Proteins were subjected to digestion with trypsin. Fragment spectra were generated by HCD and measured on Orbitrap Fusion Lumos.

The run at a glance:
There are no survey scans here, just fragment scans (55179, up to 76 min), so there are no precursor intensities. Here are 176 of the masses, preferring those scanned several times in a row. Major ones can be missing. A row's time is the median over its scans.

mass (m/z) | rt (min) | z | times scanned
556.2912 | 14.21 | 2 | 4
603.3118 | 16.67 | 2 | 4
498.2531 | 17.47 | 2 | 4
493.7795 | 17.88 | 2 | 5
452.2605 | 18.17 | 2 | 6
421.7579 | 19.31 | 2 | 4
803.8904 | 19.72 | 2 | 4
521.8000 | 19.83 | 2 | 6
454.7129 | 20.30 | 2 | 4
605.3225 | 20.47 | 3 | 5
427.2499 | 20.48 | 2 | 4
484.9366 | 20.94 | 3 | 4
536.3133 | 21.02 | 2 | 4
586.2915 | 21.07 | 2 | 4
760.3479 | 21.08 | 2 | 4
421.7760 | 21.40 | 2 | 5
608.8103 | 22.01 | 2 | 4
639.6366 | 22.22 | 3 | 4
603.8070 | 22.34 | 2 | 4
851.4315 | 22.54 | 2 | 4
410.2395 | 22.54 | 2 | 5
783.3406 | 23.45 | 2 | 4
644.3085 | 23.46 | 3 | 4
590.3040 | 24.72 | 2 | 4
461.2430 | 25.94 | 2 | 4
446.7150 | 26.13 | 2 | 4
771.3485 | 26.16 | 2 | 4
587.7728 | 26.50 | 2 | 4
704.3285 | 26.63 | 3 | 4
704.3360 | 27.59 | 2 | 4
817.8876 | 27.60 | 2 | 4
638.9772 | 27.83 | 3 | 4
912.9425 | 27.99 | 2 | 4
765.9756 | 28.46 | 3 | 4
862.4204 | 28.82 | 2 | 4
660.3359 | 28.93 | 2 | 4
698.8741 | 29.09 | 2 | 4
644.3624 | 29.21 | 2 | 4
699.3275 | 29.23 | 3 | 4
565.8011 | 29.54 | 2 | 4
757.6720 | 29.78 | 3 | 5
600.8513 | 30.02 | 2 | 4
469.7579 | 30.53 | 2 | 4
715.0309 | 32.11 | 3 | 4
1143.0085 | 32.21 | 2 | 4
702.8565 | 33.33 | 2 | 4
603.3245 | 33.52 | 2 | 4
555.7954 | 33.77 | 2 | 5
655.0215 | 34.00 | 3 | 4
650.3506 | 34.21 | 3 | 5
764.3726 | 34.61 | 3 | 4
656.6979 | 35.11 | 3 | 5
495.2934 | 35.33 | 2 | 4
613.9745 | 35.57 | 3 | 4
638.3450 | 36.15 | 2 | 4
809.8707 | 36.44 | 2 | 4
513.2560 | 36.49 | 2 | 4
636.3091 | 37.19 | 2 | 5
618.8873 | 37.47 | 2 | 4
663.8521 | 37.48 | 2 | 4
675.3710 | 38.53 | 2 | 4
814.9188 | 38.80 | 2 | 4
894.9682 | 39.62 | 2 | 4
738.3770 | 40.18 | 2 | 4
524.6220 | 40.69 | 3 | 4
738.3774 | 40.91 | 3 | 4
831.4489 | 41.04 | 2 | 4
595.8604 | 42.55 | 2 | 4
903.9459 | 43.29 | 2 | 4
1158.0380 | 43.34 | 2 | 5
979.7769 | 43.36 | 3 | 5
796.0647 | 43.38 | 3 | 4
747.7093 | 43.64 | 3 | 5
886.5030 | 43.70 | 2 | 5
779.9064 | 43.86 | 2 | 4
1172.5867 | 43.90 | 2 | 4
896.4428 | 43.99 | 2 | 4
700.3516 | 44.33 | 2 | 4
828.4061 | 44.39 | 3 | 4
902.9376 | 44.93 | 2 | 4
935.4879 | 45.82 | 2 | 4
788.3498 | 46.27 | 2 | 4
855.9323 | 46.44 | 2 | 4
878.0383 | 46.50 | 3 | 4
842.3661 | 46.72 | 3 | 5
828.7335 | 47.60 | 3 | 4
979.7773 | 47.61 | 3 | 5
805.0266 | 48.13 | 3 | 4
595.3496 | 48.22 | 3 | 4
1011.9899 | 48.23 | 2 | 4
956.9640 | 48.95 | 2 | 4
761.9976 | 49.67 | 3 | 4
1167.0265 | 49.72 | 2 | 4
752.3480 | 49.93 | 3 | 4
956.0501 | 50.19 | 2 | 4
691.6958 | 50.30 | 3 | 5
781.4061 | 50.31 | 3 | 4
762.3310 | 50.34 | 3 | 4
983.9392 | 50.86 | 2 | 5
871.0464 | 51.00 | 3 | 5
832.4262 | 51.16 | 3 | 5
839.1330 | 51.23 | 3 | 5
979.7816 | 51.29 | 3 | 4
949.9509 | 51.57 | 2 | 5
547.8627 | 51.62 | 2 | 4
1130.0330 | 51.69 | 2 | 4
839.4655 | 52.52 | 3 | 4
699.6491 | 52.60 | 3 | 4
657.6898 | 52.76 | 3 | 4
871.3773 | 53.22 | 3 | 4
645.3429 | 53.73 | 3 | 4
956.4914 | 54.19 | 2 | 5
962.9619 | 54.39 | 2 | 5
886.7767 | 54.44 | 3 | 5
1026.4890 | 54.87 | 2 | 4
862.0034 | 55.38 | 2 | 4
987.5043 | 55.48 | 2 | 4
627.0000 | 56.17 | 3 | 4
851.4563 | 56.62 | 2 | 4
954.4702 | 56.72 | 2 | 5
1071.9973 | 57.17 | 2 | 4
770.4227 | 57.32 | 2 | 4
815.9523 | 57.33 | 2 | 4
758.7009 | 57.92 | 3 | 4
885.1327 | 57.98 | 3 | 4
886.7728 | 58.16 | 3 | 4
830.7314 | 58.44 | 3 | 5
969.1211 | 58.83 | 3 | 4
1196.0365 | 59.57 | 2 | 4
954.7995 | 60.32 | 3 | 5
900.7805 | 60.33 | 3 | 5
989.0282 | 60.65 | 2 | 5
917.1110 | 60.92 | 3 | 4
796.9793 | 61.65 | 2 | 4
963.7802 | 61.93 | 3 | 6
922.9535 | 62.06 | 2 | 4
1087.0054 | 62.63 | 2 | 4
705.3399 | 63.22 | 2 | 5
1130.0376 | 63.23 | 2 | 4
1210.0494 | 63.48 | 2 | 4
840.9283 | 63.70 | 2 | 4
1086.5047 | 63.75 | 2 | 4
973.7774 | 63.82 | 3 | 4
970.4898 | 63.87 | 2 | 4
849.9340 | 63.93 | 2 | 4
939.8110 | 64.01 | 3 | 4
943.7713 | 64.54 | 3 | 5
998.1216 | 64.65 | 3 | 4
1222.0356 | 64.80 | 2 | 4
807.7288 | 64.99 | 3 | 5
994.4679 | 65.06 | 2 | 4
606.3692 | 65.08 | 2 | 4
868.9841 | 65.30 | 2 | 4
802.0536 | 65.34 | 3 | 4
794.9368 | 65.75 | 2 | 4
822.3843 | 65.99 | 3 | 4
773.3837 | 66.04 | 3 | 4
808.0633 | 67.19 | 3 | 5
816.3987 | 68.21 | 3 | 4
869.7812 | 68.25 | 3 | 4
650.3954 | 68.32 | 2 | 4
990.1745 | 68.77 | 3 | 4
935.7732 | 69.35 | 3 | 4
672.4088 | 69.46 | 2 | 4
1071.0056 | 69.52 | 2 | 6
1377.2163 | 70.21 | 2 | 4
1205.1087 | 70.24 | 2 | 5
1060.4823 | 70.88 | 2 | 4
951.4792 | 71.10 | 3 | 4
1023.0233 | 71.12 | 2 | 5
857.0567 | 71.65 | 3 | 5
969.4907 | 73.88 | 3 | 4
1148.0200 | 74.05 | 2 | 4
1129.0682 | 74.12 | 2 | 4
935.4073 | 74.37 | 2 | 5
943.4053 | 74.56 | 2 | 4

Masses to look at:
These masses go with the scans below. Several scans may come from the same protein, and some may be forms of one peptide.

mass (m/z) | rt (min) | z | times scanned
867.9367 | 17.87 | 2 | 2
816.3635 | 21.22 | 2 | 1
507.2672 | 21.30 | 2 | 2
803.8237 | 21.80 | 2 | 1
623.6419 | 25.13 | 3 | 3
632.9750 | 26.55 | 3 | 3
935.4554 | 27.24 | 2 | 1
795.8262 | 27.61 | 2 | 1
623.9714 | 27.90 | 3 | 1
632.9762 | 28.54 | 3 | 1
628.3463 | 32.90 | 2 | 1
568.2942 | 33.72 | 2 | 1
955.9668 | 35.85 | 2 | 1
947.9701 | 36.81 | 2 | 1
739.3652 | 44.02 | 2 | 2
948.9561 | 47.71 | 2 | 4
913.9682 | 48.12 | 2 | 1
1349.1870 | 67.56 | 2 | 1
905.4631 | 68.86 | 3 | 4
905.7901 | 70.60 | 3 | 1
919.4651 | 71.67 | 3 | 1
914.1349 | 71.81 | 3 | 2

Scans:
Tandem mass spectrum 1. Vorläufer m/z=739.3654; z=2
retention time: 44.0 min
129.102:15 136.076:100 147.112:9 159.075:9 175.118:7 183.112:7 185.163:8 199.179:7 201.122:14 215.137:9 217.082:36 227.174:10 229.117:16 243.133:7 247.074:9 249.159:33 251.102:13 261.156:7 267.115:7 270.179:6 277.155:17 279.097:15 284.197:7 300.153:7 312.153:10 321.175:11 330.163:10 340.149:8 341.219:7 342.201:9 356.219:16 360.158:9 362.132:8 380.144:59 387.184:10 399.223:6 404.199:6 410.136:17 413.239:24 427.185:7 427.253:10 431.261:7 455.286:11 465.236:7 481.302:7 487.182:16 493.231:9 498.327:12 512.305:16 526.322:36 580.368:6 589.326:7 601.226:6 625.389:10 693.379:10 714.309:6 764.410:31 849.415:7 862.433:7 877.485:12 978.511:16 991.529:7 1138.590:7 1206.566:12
Identified fragments: 147.112 y1 +K | 321.175 y3 +SS | 693.379 y7 | 764.410 y8 +A | 877.485 y9 +I | 991.529 y10 +N | 340.149 b3 +Q[Ammonia-loss]DL | 487.182 b4 +M[Oxidation] | 601.226 b5 +N | 714.309 b6 +I | 129.102 y1-18 | 312.153 a3
Assignment: Q[Ammonia-loss]DLM[Oxidation]NIAGTTLSSK (0.50); or QDLM[Oxidation]N[Ammonia-loss]IAGTTLSSK (0.25)
The peaks do not settle the modification site.

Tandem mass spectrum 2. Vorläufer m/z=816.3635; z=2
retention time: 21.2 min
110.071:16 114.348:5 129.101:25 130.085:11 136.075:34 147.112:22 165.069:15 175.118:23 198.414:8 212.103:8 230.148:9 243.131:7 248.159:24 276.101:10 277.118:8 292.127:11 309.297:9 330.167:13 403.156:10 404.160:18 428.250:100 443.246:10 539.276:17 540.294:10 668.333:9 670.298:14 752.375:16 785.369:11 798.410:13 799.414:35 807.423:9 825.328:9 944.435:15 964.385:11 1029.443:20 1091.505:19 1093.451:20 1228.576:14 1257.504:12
Identified fragments: 147.112 y1 +K | 248.159 y2 +T | 539.276 y4 +YQ | 668.333 y5 +E | 944.435 y7 +EF | 1091.505 y8 +F | 1228.576 y9 +H | 276.101 b2 +M[Oxidation]Q | 404.160 b3 +Q | 964.385 b7 | 1093.451 b8 +E | 129.101 y1-18 | 130.085 y1-17 | 230.148 y2-18 | 670.298 y10-17^2+ | 212.103 b2-64 | 1029.443 b8-64 | 277.118 internal FE | 292.127 internal YQ | 110.071 imm(H) | 136.075 imm(Y)
Assignment: M[Oxidation]QQHFEFEYQTK (0.99)

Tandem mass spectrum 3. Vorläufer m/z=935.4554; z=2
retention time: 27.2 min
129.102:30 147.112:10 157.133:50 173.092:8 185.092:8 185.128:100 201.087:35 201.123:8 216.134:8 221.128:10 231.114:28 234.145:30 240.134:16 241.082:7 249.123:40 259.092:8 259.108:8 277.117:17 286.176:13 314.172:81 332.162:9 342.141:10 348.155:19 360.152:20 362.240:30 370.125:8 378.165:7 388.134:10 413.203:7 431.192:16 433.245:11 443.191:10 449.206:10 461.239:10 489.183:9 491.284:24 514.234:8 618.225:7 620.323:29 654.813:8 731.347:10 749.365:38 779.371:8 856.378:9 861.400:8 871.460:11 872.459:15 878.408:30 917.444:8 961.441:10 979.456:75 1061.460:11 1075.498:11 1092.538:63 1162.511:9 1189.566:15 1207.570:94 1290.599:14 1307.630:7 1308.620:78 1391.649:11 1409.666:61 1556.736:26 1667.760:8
Identified fragments: 147.112 y1 +K | 234.145 y2 +S | 362.240 y3 +K | 491.284 y4 +E | 620.323 y5 +E | 749.365 y6 +E | 878.408 y7 +E | 979.456 y8 +T | 1092.538 y9 +L | 1207.570 y10 +N[Deamidated] | 1308.620 y11 +T | 654.813 y11^2+ | 1409.666 y12 +T | 1556.736 y13 +F | 185.128 b2 +IA | 314.172 b3 +E | 461.239 b4 +F | 129.102 y1-18 | 216.134 y2-18 | 961.441 y8-18 | 1189.566 y10-18 | 1290.599 y11-18 | 1391.649 y12-18 | 1667.760 y14-18 | 157.133 a2 | 286.176 a3 | 433.245 a4 | 173.092 internal AE-28 | 201.087 internal AE | 221.128 internal FT-28 | 231.114 internal FT-18 | 241.082 internal EE-18 | 249.123 internal FT | 259.092 internal EE | 259.108 internal EF-18 | 277.117 internal EF | 348.155 internal AEF | 370.125 internal EEE-18 | 378.165 internal EFT | 388.134 internal EEE | 449.206 internal AEFT | 489.183 internal TEEE
Assignment: IAEFTTN[Deamidated]LTEEEEKSK (0.99)

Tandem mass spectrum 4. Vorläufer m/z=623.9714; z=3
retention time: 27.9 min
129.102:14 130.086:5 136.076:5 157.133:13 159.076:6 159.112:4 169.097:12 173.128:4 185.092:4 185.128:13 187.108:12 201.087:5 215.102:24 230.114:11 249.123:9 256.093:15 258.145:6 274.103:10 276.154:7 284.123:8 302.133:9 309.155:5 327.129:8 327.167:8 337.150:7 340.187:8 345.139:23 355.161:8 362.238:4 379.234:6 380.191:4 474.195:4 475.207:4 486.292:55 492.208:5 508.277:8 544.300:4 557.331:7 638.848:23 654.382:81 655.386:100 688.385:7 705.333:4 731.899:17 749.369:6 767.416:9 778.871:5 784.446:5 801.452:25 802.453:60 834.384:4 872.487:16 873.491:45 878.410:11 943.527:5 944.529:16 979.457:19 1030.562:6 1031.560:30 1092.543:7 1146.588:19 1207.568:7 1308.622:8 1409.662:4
The same neutral mass as scan 3, at another charge. Shared peaks include scan 3's y3, y6, y7, y8, y9, y10, y11 and y12.
Identified fragments: 362.238 y3 +KSK | 749.369 y6 +EEE | 878.410 y7 +E | 979.457 y8 +T | 1092.543 y9 +L | 1207.568 y10 +N[Deamidated] | 1308.622 y11 +T | 1409.662 y12 +T | 705.333 y12^2+ | 778.871 y13^2+ +F | 185.128 b2 +IA | 129.102 y1-18 | 130.086 y1-17 | 834.384 y14-18^2+ | 157.133 a2
Assignment: IAEFTTN[Deamidated]LTEEEEKSK (0.90)

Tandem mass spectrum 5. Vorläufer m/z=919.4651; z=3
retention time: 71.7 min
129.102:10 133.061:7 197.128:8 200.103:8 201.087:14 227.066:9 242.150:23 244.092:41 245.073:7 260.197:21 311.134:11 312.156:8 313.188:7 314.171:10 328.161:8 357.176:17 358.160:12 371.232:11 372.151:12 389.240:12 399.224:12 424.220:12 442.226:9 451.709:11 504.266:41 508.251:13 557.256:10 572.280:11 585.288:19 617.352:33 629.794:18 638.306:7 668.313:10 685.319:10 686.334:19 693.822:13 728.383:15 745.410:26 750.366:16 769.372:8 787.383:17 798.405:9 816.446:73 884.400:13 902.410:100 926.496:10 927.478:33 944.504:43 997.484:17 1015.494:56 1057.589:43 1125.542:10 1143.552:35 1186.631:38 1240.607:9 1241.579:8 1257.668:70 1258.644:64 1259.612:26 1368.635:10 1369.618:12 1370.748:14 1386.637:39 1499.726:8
Identified fragments: 260.197 y2 +LK | 389.240 y3 +E | 504.266 y4 +D | 617.352 y5 +I | 745.410 y6 +Q | 816.446 y7 +A | 944.504 y8 +Q | 1057.589 y9 +L | 1186.631 y10 +E | 1257.668 y11 +A | 1370.748 y12 +I | 399.224 b3 +[Acetyl]-KLD | 585.288 b5 +GE | 686.334 b6 +T | 787.383 b7 +T | 902.410 b8 +D | 451.709 b8^2+ | 1015.494 b9 +L | 508.251 b9^2+ | 1143.552 b10 +Q | 572.280 b10^2+ | 629.794 b11^2+ +D | 1386.637 b12 +Q | 693.822 b12^2+ | 1499.726 b13 +I | 750.366 b13^2+ | 129.102 y1-18 | 728.383 y6-17 | 926.496 y8-18 | 927.478 y8-17 | 769.372 b7-18 | 884.400 b8-18 | 997.484 b9-18 | 1125.542 b10-18 | 1368.635 b12-18 | 1369.618 b12-17 | 371.232 a3 | 200.103 internal QA | 201.087 internal AE | 242.150 internal LQ | 244.092 internal QD | 313.188 internal QIA | 314.171 internal IAE | 328.161 internal QAQ | 357.176 internal DLQ | 358.160 internal IDE | 372.151 internal QDQ | 442.226 internal QIAE
Assignment: [Acetyl]-KLDGETTDLQDQIAELQAQIDELK (0.80)

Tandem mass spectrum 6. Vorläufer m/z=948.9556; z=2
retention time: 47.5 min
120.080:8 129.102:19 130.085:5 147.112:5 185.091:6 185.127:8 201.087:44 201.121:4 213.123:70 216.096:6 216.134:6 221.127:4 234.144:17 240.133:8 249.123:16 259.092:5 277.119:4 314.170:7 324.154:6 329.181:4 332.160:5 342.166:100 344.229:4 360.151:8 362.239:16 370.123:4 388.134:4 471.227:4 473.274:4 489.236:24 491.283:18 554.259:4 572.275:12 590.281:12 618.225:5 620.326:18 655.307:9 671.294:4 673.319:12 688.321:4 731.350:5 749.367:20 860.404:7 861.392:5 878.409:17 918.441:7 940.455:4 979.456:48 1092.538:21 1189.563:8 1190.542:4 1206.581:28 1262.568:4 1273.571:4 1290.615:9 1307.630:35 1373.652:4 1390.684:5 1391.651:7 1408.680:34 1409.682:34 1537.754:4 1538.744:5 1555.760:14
Against scan 3, the neutral mass is about 27.00 Da heavier. The peaks in common include that scan's y2, y3, y4, y5, y6, y7, y8 and y9.
Identified fragments: 147.112 y1 +K | 234.144 y2 +S | 362.239 y3 +K | 491.283 y4 +E | 620.326 y5 +E | 749.367 y6 +E | 878.409 y7 +E | 979.456 y8 +T | 1092.538 y9 +L | 1206.581 y10 +N | 1307.630 y11 +T | 1408.680 y12 +T | 1555.760 y13 +F | 213.123 b2 +[Formyl]-IA | 342.166 b3 +E | 489.236 b4 +F | 590.281 b5 +T | 129.102 y1-18 | 130.085 y1-17 | 216.134 y2-18 | 344.229 y3-18 | 473.274 y4-18 | 731.350 y6-18 | 860.404 y7-18 | 1189.563 y10-17 | 1290.615 y11-17 | 1391.651 y12-17 | 324.154 b3-18 | 471.227 b4-18 | 572.275 b5-18 | 673.319 b6-18 | 185.127 a2 | 314.170 a3 | 201.087 internal AE | 216.096 internal TN | 221.127 internal FT-28 | 249.123 internal FT | 259.092 internal EE | 277.119 internal EF | 329.181 internal TNL | 370.123 internal EEE-18 | 388.134 internal EEE | 120.080 imm(F) | 1409.682 y12 isotope
Assignment: [Formyl]-IAEFTTNLTEEEEKSK (0.85)

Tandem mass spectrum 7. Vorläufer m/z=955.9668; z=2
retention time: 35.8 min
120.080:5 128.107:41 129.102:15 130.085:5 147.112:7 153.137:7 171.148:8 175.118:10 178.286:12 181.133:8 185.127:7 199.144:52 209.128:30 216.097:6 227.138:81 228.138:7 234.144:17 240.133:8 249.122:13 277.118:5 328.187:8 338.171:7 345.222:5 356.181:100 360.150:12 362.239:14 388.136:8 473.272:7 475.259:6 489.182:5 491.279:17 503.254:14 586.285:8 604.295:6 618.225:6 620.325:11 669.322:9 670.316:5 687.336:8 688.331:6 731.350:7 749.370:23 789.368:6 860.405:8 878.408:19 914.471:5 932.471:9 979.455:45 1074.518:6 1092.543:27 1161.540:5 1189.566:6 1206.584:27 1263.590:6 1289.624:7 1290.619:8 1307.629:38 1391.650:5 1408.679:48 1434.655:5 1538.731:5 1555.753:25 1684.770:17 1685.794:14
Relative to scan 6, the neutral mass is about 14.02 Da heavier. Shared peaks include scan 6's y6, y7, y8, y9, y10, y11, y12 and y13. Moved by the same mass: that scan's b2 to 227.138, b3 to 356.181, b4 to 503.254, b5 to 604.295.
Identified fragments: 147.112 y1 +K | 234.144 y2 +S | 362.239 y3 +K | 491.279 y4 +E | 620.325 y5 +E | 749.370 y6 +E | 878.408 y7 +E | 979.455 y8 +T | 1092.543 y9 +L | 1206.584 y10 +N | 1307.629 y11 +T | 1408.679 y12 +T | 1555.753 y13 +F | 227.138 b2 +[Acetyl]-IA | 356.181 b3 +E | 503.254 b4 +F | 604.295 b5 +T | 932.471 b8 +TNL | 129.102 y1-18 | 130.085 y1-17 | 473.272 y4-18 | 731.350 y6-18 | 860.405 y7-18 | 1189.566 y10-17 | 1289.624 y11-18 | 1391.650 y12-17 | 1538.731 y13-17 | 209.128 b2-18 | 338.171 b3-18 | 586.285 b5-18 | 687.336 b6-18 | 128.107 a1 | 199.144 a2 | 328.187 a3 | 216.097 internal TN | 249.122 internal FT | 277.118 internal EF | 388.136 internal EEE | 489.182 internal TEEE | 120.080 imm(F) | 1290.619 y11-18 isotope
Assignment: [Acetyl]-IAEFTTNLTEEEEKSK (0.85)

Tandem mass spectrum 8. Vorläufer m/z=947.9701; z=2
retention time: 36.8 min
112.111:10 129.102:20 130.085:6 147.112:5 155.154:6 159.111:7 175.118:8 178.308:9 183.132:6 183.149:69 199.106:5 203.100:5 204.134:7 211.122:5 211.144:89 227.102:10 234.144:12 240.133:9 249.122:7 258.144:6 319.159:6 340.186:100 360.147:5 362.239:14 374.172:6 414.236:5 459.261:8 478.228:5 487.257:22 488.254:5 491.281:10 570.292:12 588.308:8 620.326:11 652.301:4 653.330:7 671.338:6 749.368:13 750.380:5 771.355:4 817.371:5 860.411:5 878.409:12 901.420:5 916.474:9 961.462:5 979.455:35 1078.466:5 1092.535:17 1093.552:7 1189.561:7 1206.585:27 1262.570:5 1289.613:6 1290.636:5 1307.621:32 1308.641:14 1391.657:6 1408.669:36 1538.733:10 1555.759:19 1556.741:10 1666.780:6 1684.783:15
Against scan 6, the neutral mass is about 1.97 Da lighter. The peaks in common include that scan's y6, y7, y8, y9, y10, y11, y12 and y13. Moved by the same mass: that scan's b3 to 340.186, b4 to 487.257, b5 to 588.308.
Identified fragments: 147.112 y1 +K | 234.144 y2 +S | 362.239 y3 +K | 491.281 y4 +E | 620.326 y5 +E | 749.368 y6 +E | 878.409 y7 +E | 979.455 y8 +T | 1092.535 y9 +L | 1206.585 y10 +N | 1307.621 y11 +T | 1408.669 y12 +T | 1555.759 y13 +F | 1684.783 y14 +E | 211.144 b2 +[Delta:H(2)C(2)]-IA | 340.186 b3 +E | 487.257 b4 +F | 588.308 b5 +T | 916.474 b8 +TNL | 129.102 y1-18 | 130.085 y1-17 | 860.411 y7-18 | 1189.561 y10-17 | 1289.613 y11-18 | 1391.657 y12-17 | 1538.733 y13-17 | 1666.780 y14-18 | 570.292 b5-18 | 671.338 b6-18 | 112.111 a1 | 183.149 a2 | 459.261 a4 | 203.100 internal TT | 240.133 internal EK-18 | 249.122 internal FT | 258.144 internal EK
Assignment: [Delta:H(2)C(2)]-IAEFTTNLTEEEEKSK (0.85)

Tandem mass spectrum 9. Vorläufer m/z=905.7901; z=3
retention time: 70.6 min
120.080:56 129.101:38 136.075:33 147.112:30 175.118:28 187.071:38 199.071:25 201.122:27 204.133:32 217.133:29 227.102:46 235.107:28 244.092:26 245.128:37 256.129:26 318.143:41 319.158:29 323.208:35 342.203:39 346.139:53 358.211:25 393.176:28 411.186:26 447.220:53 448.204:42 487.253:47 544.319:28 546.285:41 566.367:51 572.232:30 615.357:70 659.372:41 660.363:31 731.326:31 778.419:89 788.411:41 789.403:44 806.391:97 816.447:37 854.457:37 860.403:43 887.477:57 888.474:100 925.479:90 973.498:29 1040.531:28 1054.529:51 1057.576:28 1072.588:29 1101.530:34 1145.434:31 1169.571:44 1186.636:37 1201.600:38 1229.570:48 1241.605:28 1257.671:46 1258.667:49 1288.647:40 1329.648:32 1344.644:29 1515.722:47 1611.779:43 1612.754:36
Identified fragments: 147.112 y1 +K | 816.447 y7 | 1057.576 y9 +LQ | 1186.636 y10 +E | 1257.671 y11 +A | 860.403 b8 | 973.498 b9 +L | 487.253 b9^2+ | 1101.530 b10 +Q | 1344.644 b12 +DQ | 129.101 y1-18 | 1040.531 b19-18^2+ | 1258.667 y11 isotope
Assignment: KLDGETTDLQDQIAELQAQIDELK selected as M+1 (0.25); or KLDGETTDLQDQIAELQ[Deamidated]AQIDELK (0.20)

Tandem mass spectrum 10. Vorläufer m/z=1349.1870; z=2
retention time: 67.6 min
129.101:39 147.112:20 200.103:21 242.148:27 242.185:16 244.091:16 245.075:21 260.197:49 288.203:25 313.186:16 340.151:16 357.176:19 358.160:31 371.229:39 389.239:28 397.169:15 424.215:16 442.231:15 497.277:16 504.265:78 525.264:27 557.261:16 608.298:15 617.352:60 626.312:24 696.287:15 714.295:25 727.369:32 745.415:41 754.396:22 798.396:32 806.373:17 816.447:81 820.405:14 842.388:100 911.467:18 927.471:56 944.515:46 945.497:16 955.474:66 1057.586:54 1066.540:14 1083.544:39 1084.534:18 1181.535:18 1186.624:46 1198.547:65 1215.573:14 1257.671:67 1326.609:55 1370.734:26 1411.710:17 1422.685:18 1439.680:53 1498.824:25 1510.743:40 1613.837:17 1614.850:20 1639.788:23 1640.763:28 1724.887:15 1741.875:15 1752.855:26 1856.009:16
Identified fragments: 147.112 y1 +K | 260.197 y2 +L | 389.239 y3 +E | 504.265 y4 +D | 617.352 y5 +I | 745.415 y6 +Q | 816.447 y7 +A | 944.515 y8 +Q | 1057.586 y9 +L | 1186.624 y10 +E | 1257.671 y11 +A | 1370.734 y12 +I | 1498.824 y13 +Q | 1613.837 y14 +D | 1724.887 y15 +Q[Ammonia-loss] | 242.185 b2 +KL | 1084.534 b10 | 1640.763 b15 | 129.101 y1-18 | 371.229 y3-18 | 927.471 y8-17 | 525.264 b5-18 | 626.312 b6-18 | 727.369 b7-18 | 842.388 b8-18 | 955.474 b9-18 | 1181.535 b11-18 | 1422.685 b13-18 | 200.103 internal QA | 242.148 internal QI | 244.091 internal DQ | 245.075 internal DE | 313.186 internal QIA | 340.151 internal DLQ[Ammonia-loss] | 357.176 internal DQI | 358.160 internal IDE | 442.231 internal QIAE | 1614.850 y14 isotope
Assignment: KLDGETTDLQ[Ammonia-loss]DQIAELQAQIDELK (0.40)

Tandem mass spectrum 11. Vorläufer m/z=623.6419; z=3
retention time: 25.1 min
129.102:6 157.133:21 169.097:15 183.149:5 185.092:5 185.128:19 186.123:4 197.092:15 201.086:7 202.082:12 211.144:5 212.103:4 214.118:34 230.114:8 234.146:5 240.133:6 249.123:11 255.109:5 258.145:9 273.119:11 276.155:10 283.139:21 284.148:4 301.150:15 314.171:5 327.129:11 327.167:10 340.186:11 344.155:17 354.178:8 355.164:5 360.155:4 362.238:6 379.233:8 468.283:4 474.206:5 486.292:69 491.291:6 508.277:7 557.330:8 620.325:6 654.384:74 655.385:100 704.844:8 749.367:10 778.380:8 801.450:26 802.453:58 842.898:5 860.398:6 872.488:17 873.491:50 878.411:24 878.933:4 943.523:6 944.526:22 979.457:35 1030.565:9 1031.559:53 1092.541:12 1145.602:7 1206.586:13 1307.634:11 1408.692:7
Relative to scan 4, this peptide measures about 0.99 Da lighter. Shared peaks include that scan's b2, y3, y6, y7, y8 and y9. Moved by the same mass, divided by the ion's charge: scan 4's y10 to 1206.586, y11 to 1307.634, y12 to 1408.692, y12^2+ to 704.844, y13^2+ to 778.380.
Identified fragments: 234.146 y2 +SK | 362.238 y3 +K | 620.325 y5 +EE | 749.367 y6 +E | 878.411 y7 +E | 979.457 y8 +T | 1092.541 y9 +L | 1206.586 y10 +N | 1307.634 y11 +T | 1408.692 y12 +T | 704.844 y12^2+ | 778.380 y13^2+ +F | 842.898 y14^2+ +E | 185.128 b2 +IA | 314.171 b3 +E | 129.102 y1-18 | 860.398 y7-18 | 157.133 a2
Assignment: IAEFTTNLTEEEEKSK (0.99)

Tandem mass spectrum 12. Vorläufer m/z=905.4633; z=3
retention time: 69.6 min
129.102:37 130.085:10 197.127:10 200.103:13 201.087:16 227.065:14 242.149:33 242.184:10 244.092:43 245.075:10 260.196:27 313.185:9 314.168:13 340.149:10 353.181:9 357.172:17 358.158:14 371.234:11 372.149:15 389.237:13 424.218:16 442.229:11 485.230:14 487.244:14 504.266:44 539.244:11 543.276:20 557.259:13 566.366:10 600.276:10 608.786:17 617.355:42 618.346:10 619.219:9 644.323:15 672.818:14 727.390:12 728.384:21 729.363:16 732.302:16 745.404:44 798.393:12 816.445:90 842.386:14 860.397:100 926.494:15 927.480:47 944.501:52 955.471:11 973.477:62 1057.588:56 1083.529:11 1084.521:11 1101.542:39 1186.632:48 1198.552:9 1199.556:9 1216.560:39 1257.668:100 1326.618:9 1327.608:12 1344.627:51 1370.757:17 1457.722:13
Identified fragments: 260.196 y2 +LK | 389.237 y3 +E | 504.266 y4 +D | 617.355 y5 +I | 745.404 y6 +Q | 816.445 y7 +A | 944.501 y8 +Q | 1057.588 y9 +L | 1186.632 y10 +E | 1257.668 y11 +A | 1370.757 y12 +I | 242.184 b2 +KL | 543.276 b5 +DGE | 644.323 b6 +T | 860.397 b8 +TD | 973.477 b9 +L | 487.244 b9^2+ | 1101.542 b10 +Q | 1216.560 b11 +D | 608.786 b11^2+ | 1344.627 b12 +Q | 672.818 b12^2+ | 1457.722 b13 +I | 729.363 b13^2+ | 129.102 y1-18 | 130.085 y1-17 | 371.234 y3-18 | 727.390 y6-18 | 728.384 y6-17 | 926.494 y8-18 | 927.480 y8-17 | 842.386 b8-18 | 955.471 b9-18 | 1083.529 b10-18 | 1084.521 b10-17 | 1198.552 b11-18 | 1199.556 b11-17 | 600.276 b11-17^2+ | 1326.618 b12-18 | 1327.608 b12-17 | 200.103 internal QA | 201.087 internal AE | 227.065 internal DE-18 | 242.149 internal LQ | 244.092 internal QD | 245.075 internal DE | 313.185 internal QIA | 314.168 internal IAE | 340.149 internal IDE-18 | 358.158 internal IDE | 372.149 internal QDQ | 442.229 internal QIAE
Assignment: KLDGETTDLQDQIAELQAQIDELK (0.99)

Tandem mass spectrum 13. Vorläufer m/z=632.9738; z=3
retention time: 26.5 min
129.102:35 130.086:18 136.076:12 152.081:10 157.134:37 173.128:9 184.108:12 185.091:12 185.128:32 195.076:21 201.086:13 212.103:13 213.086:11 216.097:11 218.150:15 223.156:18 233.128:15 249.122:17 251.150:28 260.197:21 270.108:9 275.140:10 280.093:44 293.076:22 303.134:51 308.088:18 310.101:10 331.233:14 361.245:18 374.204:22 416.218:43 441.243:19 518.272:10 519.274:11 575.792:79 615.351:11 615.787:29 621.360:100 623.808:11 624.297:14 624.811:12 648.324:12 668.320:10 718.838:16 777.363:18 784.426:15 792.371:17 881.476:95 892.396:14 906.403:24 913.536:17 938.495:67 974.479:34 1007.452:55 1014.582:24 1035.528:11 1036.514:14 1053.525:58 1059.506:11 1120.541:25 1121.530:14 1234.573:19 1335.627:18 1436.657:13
Compared with scan 11, the neutral mass is about 28.00 Da heavier. The peaks in common include scan 11's b2. Shifted by that mass: scan 11's y5 to 648.324, y7 to 906.403, y8 to 1007.452, y10 to 1234.573, y11 to 1335.627.
Identified fragments: 519.274 y4 | 648.324 y5 +E | 906.403 y7 +EE | 1007.452 y8 +T | 1234.573 y10 +NL | 1335.627 y11 +T | 668.320 y11^2+ | 1436.657 y12 +T | 718.838 y12^2+ | 792.371 y13^2+ +F | 185.128 b2 +IA | 777.363 b7 | 1120.541 b10 +LTE | 129.102 y1-18 | 130.086 y1-17 | 974.479 b9-17 | 157.134 a2
Assignment: IAEFTTNLTEEEEKS[Formyl]K (0.90)

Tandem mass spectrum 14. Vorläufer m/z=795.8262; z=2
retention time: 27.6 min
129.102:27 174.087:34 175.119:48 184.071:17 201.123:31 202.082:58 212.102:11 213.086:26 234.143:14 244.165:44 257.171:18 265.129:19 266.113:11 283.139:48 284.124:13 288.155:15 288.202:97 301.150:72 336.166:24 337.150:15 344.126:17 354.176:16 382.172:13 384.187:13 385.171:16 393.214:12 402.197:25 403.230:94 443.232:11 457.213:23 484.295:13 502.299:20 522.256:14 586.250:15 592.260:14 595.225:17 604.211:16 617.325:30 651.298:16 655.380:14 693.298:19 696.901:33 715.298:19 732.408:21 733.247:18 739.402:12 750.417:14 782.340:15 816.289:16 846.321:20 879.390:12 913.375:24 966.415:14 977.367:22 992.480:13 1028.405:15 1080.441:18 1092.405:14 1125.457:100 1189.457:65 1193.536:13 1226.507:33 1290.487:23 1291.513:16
Identified fragments: 457.213 y3 +M[Oxidation]YK | 586.250 y4 +E | 715.298 y5 +E | 846.321 y6 +M | 977.367 y7 +M | 1092.405 y8 +D | 1189.457 y9 +P | 595.225 y9^2+ | 1290.487 y10 +T | 202.082 b2 +NS | 301.150 b3 +V | 402.197 b4 +T | 129.102 y1-18 | 393.214 y3-64 | 522.256 y4-64 | 651.298 y5-64 | 782.340 y6-64 | 913.375 y7-64 | 1028.405 y8-64 | 1125.457 y9-64 | 1226.507 y10-64 | 184.071 b2-18 | 283.139 b3-18 | 284.124 b3-17 | 384.187 b4-18 | 385.171 b4-17 | 174.087 a2 | 288.155 internal SVT | 344.126 internal PDM | 604.211 internal PDMME | 733.247 internal PDMMEE
Assignment: NSVTPDMMEEM[Oxidation]YK (0.99)

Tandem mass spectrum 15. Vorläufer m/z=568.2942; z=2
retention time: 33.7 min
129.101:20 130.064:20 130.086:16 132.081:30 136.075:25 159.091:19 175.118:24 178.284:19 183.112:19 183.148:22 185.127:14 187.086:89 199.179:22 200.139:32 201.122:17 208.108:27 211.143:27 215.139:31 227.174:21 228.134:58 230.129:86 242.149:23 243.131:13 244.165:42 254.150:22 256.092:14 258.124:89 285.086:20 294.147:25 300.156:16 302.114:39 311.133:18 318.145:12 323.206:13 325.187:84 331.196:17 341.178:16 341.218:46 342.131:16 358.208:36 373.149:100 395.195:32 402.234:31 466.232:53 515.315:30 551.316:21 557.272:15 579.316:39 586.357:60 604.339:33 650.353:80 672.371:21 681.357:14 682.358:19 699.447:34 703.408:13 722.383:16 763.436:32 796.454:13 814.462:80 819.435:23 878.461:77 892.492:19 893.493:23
Identified fragments: 294.147 y2 +M[Oxidation]K | 395.195 y3 +T | 466.232 y4 +A | 579.316 y5 +I | 650.353 y6 +A | 763.436 y7 +I | 878.461 y8 +D | 258.124 b2 +AW | 373.149 b3 +D | 557.272 b5 +IA | 129.101 y1-18 | 130.086 y1-17 | 331.196 y3-64 | 402.234 y4-64 | 515.315 y5-64 | 586.357 y6-64 | 814.462 y8-64 | 230.129 a2 | 300.156 internal DIA | 159.091 imm(W)
Assignment: AWDIAIATM[Oxidation]K (0.99)

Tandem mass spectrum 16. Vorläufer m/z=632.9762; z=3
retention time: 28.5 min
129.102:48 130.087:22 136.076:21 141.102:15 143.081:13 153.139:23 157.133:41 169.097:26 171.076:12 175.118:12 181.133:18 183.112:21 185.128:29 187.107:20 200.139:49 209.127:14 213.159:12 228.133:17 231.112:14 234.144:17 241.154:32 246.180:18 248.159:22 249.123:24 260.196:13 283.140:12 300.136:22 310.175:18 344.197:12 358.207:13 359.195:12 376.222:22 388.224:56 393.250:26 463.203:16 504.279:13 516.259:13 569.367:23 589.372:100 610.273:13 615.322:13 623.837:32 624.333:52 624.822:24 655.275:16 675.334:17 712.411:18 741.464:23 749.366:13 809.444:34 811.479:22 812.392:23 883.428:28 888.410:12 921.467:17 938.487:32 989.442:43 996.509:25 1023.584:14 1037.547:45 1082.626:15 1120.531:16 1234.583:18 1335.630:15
Identified fragments: 234.144 y2 +SK | 749.366 y6 | 1120.531 y9 +LT[Formyl]E | 1234.583 y10 +N | 1335.630 y11 +T | 185.128 b2 +IA | 129.102 y1-18 | 130.087 y1-17 | 989.442 y8-18 | 157.133 a2
Assignment: IAEFTTNLT[Formyl]EEEEKSK (0.35)

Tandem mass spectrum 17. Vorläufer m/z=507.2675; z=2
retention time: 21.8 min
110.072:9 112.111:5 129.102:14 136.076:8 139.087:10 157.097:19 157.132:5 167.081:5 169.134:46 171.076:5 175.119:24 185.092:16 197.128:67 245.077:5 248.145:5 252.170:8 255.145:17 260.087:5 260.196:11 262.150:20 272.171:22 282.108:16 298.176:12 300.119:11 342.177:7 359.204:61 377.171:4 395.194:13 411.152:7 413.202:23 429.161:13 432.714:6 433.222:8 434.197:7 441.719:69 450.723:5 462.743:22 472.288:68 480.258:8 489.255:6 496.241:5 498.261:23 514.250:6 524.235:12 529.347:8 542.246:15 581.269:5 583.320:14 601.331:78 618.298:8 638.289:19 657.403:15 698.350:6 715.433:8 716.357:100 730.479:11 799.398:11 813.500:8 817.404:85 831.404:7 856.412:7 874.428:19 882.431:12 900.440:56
Identified fragments: 175.119 y1 +R | 272.171 y2 +P | 359.204 y3 +S | 472.288 y4 +I | 601.331 y5 +E | 716.357 y6 +D | 817.404 y7 +T | 874.428 y8 +G | 197.128 b2 +[Delta:H(2)C(2)]-LG | 298.176 b3 +T | 413.202 b4 +D | 542.246 b5 +E | 255.145 y2-17 | 342.177 y3-17 | 583.320 y5-18 | 698.350 y6-18 | 799.398 y7-18 | 856.412 y8-18 | 395.194 b4-18 | 524.235 b5-18 | 112.111 a1 | 169.134 a2 | 514.250 a5 | 498.261 parent-18^2+ | 157.097 internal SP-28 | 167.081 internal SP-18 | 185.092 internal SP | 245.077 internal DE
Assignment: [Delta:H(2)C(2)]-LGTDEISPR (0.85)

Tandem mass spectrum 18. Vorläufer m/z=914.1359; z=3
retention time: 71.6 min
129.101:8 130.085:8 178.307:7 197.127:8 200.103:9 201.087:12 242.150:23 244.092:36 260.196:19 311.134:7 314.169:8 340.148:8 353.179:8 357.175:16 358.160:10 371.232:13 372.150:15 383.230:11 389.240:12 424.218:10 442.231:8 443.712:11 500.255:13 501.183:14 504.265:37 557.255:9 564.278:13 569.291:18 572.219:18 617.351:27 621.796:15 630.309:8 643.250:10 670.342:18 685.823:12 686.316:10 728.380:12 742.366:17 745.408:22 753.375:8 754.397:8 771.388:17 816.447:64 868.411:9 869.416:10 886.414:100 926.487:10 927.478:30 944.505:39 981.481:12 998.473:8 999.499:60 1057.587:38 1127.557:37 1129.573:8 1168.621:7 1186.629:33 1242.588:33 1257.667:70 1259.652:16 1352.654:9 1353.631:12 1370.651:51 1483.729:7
Compared with scan 12, the neutral mass is about 26.02 Da heavier. The peaks in common include that scan's y4, y5, y6, y7, y8, y9, y10 and y11. Moved by the same mass, divided by the ion's charge: that scan's b5 to 569.291, b6 to 670.342, b8 to 886.414, b9 to 999.499, b9^2+ to 500.255.
Identified fragments: 260.196 y2 +LK | 389.240 y3 +E | 504.265 y4 +D | 617.351 y5 +I | 745.408 y6 +Q | 816.447 y7 +A | 944.505 y8 +Q | 1057.587 y9 +L | 1186.629 y10 +E | 1257.667 y11 +A | 383.230 b3 +[Delta:H(2)C(2)]-KLD | 569.291 b5 +GE | 670.342 b6 +T | 771.388 b7 +T | 886.414 b8 +D | 443.712 b8^2+ | 999.499 b9 +L | 500.255 b9^2+ | 1127.557 b10 +Q | 564.278 b10^2+ | 1242.588 b11 +D | 621.796 b11^2+ | 1370.651 b12 +Q | 685.823 b12^2+ | 1483.729 b13 +I | 742.366 b13^2+ | 129.101 y1-18 | 130.085 y1-17 | 371.232 y3-18 | 728.380 y6-17 | 926.487 y8-18 | 927.478 y8-17 | 1168.621 y10-18 | 753.375 b7-18 | 868.411 b8-18 | 981.481 b9-18 | 200.103 internal QA | 201.087 internal AE | 242.150 internal LQ | 244.092 internal QD | 314.169 internal IAE | 340.148 internal IDE-18 | 357.175 internal DLQ | 358.160 internal IDE | 372.150 internal QDQ | 442.231 internal QIAE | 869.416 b8-18 isotope
Assignment: [Delta:H(2)C(2)]-KLDGETTDLQDQIAELQAQIDELK (0.70)

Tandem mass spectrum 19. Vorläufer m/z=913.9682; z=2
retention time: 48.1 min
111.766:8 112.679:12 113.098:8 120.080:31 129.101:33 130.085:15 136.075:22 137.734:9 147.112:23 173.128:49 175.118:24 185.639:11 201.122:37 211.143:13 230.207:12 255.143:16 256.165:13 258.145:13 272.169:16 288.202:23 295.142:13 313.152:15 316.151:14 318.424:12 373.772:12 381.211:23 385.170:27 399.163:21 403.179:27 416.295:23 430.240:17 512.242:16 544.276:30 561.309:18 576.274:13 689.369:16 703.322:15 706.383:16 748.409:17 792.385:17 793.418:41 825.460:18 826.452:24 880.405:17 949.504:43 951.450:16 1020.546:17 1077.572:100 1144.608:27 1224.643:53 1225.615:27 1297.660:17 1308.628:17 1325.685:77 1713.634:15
Identified fragments: 175.118 y1 +R | 272.169 y2 +P | 430.240 y4 +GT | 706.383 y6 +YI | 793.418 y7 +S | 949.504 y9 +GV | 1020.546 y10 +A | 1077.572 y11 +G | 1224.643 y12 +F | 1325.685 y13 +T | 201.122 b2 +SI | 403.179 b4 +SD | 255.143 y2-17 | 689.369 y6-17 | 385.170 b4-18 | 173.128 a2 | 316.151 internal ISD | 120.080 imm(F) | 136.075 imm(Y)
Assignment: SISDVTFGAGVSYIGTPR (0.99)

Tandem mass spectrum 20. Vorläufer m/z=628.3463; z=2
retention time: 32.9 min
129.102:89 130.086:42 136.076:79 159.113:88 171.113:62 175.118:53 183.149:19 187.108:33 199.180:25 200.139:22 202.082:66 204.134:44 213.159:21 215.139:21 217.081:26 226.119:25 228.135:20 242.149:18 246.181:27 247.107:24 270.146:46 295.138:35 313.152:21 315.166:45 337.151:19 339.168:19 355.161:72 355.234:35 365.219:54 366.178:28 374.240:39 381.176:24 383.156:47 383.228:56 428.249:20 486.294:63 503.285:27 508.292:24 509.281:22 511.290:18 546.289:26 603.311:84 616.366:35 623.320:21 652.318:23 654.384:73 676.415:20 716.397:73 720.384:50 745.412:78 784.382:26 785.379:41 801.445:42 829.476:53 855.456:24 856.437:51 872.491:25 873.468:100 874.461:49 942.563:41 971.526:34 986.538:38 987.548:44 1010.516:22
Identified fragments: 246.181 y2 +VK | 374.240 y3 +Q | 616.366 y5 +EL | 745.412 y6 +E | 874.461 y7 +E | 511.290 b4 | 1010.516 b8 | 129.102 y1-18 | 130.086 y1-17 | 856.437 y7-18 | 365.219 b3-17 | 546.289 b9-18^2+
Assignment: [Delta:H(2)C(2)]-VQKEEELQVK (0.80)

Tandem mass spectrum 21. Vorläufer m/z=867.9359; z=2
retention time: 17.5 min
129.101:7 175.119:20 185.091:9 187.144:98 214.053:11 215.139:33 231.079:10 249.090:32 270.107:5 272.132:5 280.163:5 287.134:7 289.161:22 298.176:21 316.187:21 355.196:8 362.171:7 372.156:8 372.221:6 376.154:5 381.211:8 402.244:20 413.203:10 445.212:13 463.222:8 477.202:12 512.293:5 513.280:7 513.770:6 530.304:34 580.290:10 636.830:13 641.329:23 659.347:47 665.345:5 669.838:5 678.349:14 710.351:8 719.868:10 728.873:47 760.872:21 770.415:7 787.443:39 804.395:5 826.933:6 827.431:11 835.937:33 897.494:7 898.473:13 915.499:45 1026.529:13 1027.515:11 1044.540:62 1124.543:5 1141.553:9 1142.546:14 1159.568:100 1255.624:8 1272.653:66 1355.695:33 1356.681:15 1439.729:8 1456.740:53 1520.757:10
Identified fragments: 175.119 y1 +R | 289.161 y2 +N | 402.244 y3 +L | 530.304 y4 +Q | 659.347 y5 +E | 787.443 y6 +K | 915.499 y7 +Q | 1044.540 y8 +E | 1159.568 y9 +D | 580.290 y9^2+ | 1272.653 y10 +L | 636.830 y10^2+ | 710.351 y11^2+ +M[Oxidation] | 760.872 y12^2+ +T | 215.139 b2 +TI | 316.187 b3 +T | 463.222 b4 +M[Oxidation] | 272.132 y2-17 | 512.293 y4-18 | 513.280 y4-17 | 770.415 y6-17 | 897.494 y7-18 | 898.473 y7-17 | 1026.529 y8-18 | 1027.515 y8-17 | 513.770 y8-18^2+ | 1141.553 y9-18 | 1142.546 y9-17 | 1255.624 y10-17 | 1355.695 y11-64 | 678.349 y11-64^2+ | 1456.740 y12-64 | 728.873 y12-64^2+ | 298.176 b3-18 | 445.212 b4-18 | 187.144 a2 | 835.937 parent-64^2+ | 231.079 internal TM[Oxidation]-18 | 249.090 internal TM[Oxidation] | 362.171 internal ITM[Oxidation] | 376.154 internal M[Oxidation]LD | 477.202 internal TM[Oxidation]LD
Assignment: TITM[Oxidation]LDEQKEQLNR (0.99)

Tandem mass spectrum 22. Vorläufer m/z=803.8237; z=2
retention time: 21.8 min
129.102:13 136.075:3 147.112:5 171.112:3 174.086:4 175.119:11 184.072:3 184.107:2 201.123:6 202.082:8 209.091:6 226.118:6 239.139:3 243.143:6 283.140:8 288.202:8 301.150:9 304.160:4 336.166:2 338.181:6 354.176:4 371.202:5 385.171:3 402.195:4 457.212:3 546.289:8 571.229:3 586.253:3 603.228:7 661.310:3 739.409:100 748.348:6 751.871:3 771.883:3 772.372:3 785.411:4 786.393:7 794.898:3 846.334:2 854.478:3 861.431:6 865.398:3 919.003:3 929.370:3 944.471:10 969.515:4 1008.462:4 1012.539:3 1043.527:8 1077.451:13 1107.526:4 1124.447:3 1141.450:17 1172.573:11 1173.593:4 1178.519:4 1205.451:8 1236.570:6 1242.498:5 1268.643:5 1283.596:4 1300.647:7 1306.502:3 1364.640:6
Compared with scan 14, this peptide measures about 16.00 Da heavier. The peaks in common include scan 14's b2, b3, b4, y3, y4 and y6. Shifted by that mass, divided by the ion's charge: that scan's y9 to 1205.451, y9^2+ to 603.228, y10 to 1306.502.
Identified fragments: 147.112 y1 +K | 457.212 y3 +M[Oxidation]Y | 586.253 y4 +E | 846.334 y6 +ME | 1205.451 y9 +PDM[Oxidation] | 603.228 y9^2+ | 1306.502 y10 +T | 202.082 b2 +NS | 301.150 b3 +V | 402.195 b4 +T | 129.102 y1-18 | 929.370 y7-64 | 1141.450 y9-64 | 571.229 y9-64^2+ | 1242.498 y10-64 | 184.072 b2-18 | 283.140 b3-18 | 385.171 b4-17 | 174.086 a2 | 136.075 imm(Y)
Assignment: NSVTPDM[Oxidation]MEEM[Oxidation]YK (0.95); or NSVTPDMM[Oxidation]EEM[Oxidation]YK (0.05)
The peaks do not settle the modification site.
Looks chimeric with: NKQEVM[Oxidation]ISDLEER [z=2] - 175.119 y1 | 243.143 b2 | 304.160 y2 | 371.202 b3 | 546.289 y4 | 661.310 y5 | 748.348 y6 | 861.431 y7 | 1008.462 y8 | 1107.526 y9 | 1236.570 y10 | 1364.640 y11

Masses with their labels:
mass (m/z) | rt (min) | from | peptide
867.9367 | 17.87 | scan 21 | TITM[Oxidation]LDEQKEQLNR
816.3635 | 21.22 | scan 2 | M[Oxidation]QQHFEFEYQTK
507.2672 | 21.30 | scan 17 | [Delta:H(2)C(2)]-LGTDEISPR
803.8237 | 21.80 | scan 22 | NSVTPDM[Oxidation]MEEM[Oxidation]YK (site uncertain)
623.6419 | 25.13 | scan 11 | IAEFTTNLTEEEEKSK
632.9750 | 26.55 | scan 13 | IAEFTTNLTEEEEKS[Formyl]K
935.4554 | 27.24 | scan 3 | IAEFTTN[Deamidated]LTEEEEKSK
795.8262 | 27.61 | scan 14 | NSVTPDMMEEM[Oxidation]YK
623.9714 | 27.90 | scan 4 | IAEFTTN[Deamidated]LTEEEEKSK
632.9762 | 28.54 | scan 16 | IAEFTTNLT[Formyl]EEEEKSK (only a guess)
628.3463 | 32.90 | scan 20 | [Delta:H(2)C(2)]-VQKEEELQVK (uncertain)
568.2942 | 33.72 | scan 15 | AWDIAIATM[Oxidation]K
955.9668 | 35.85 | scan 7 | [Acetyl]-IAEFTTNLTEEEEKSK
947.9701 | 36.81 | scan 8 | [Delta:H(2)C(2)]-IAEFTTNLTEEEEKSK
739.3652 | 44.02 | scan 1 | Q[Ammonia-loss]DLM[Oxidation]NIAGTTLSSK (only a guess)
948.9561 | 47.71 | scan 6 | [Formyl]-IAEFTTNLTEEEEKSK
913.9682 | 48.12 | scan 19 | SISDVTFGAGVSYIGTPR
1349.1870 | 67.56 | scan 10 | KLDGETTDLQ[Ammonia-loss]DQIAELQAQIDELK (only a guess)
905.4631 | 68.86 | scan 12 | KLDGETTDLQDQIAELQAQIDELK
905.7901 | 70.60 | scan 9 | KLDGETTDLQDQIAELQAQIDELK selected as M+1 (only a guess)
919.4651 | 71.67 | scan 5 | [Acetyl]-KLDGETTDLQDQIAELQAQIDELK (uncertain)
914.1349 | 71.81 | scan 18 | [Delta:H(2)C(2)]-KLDGETTDLQDQIAELQAQIDELK (uncertain)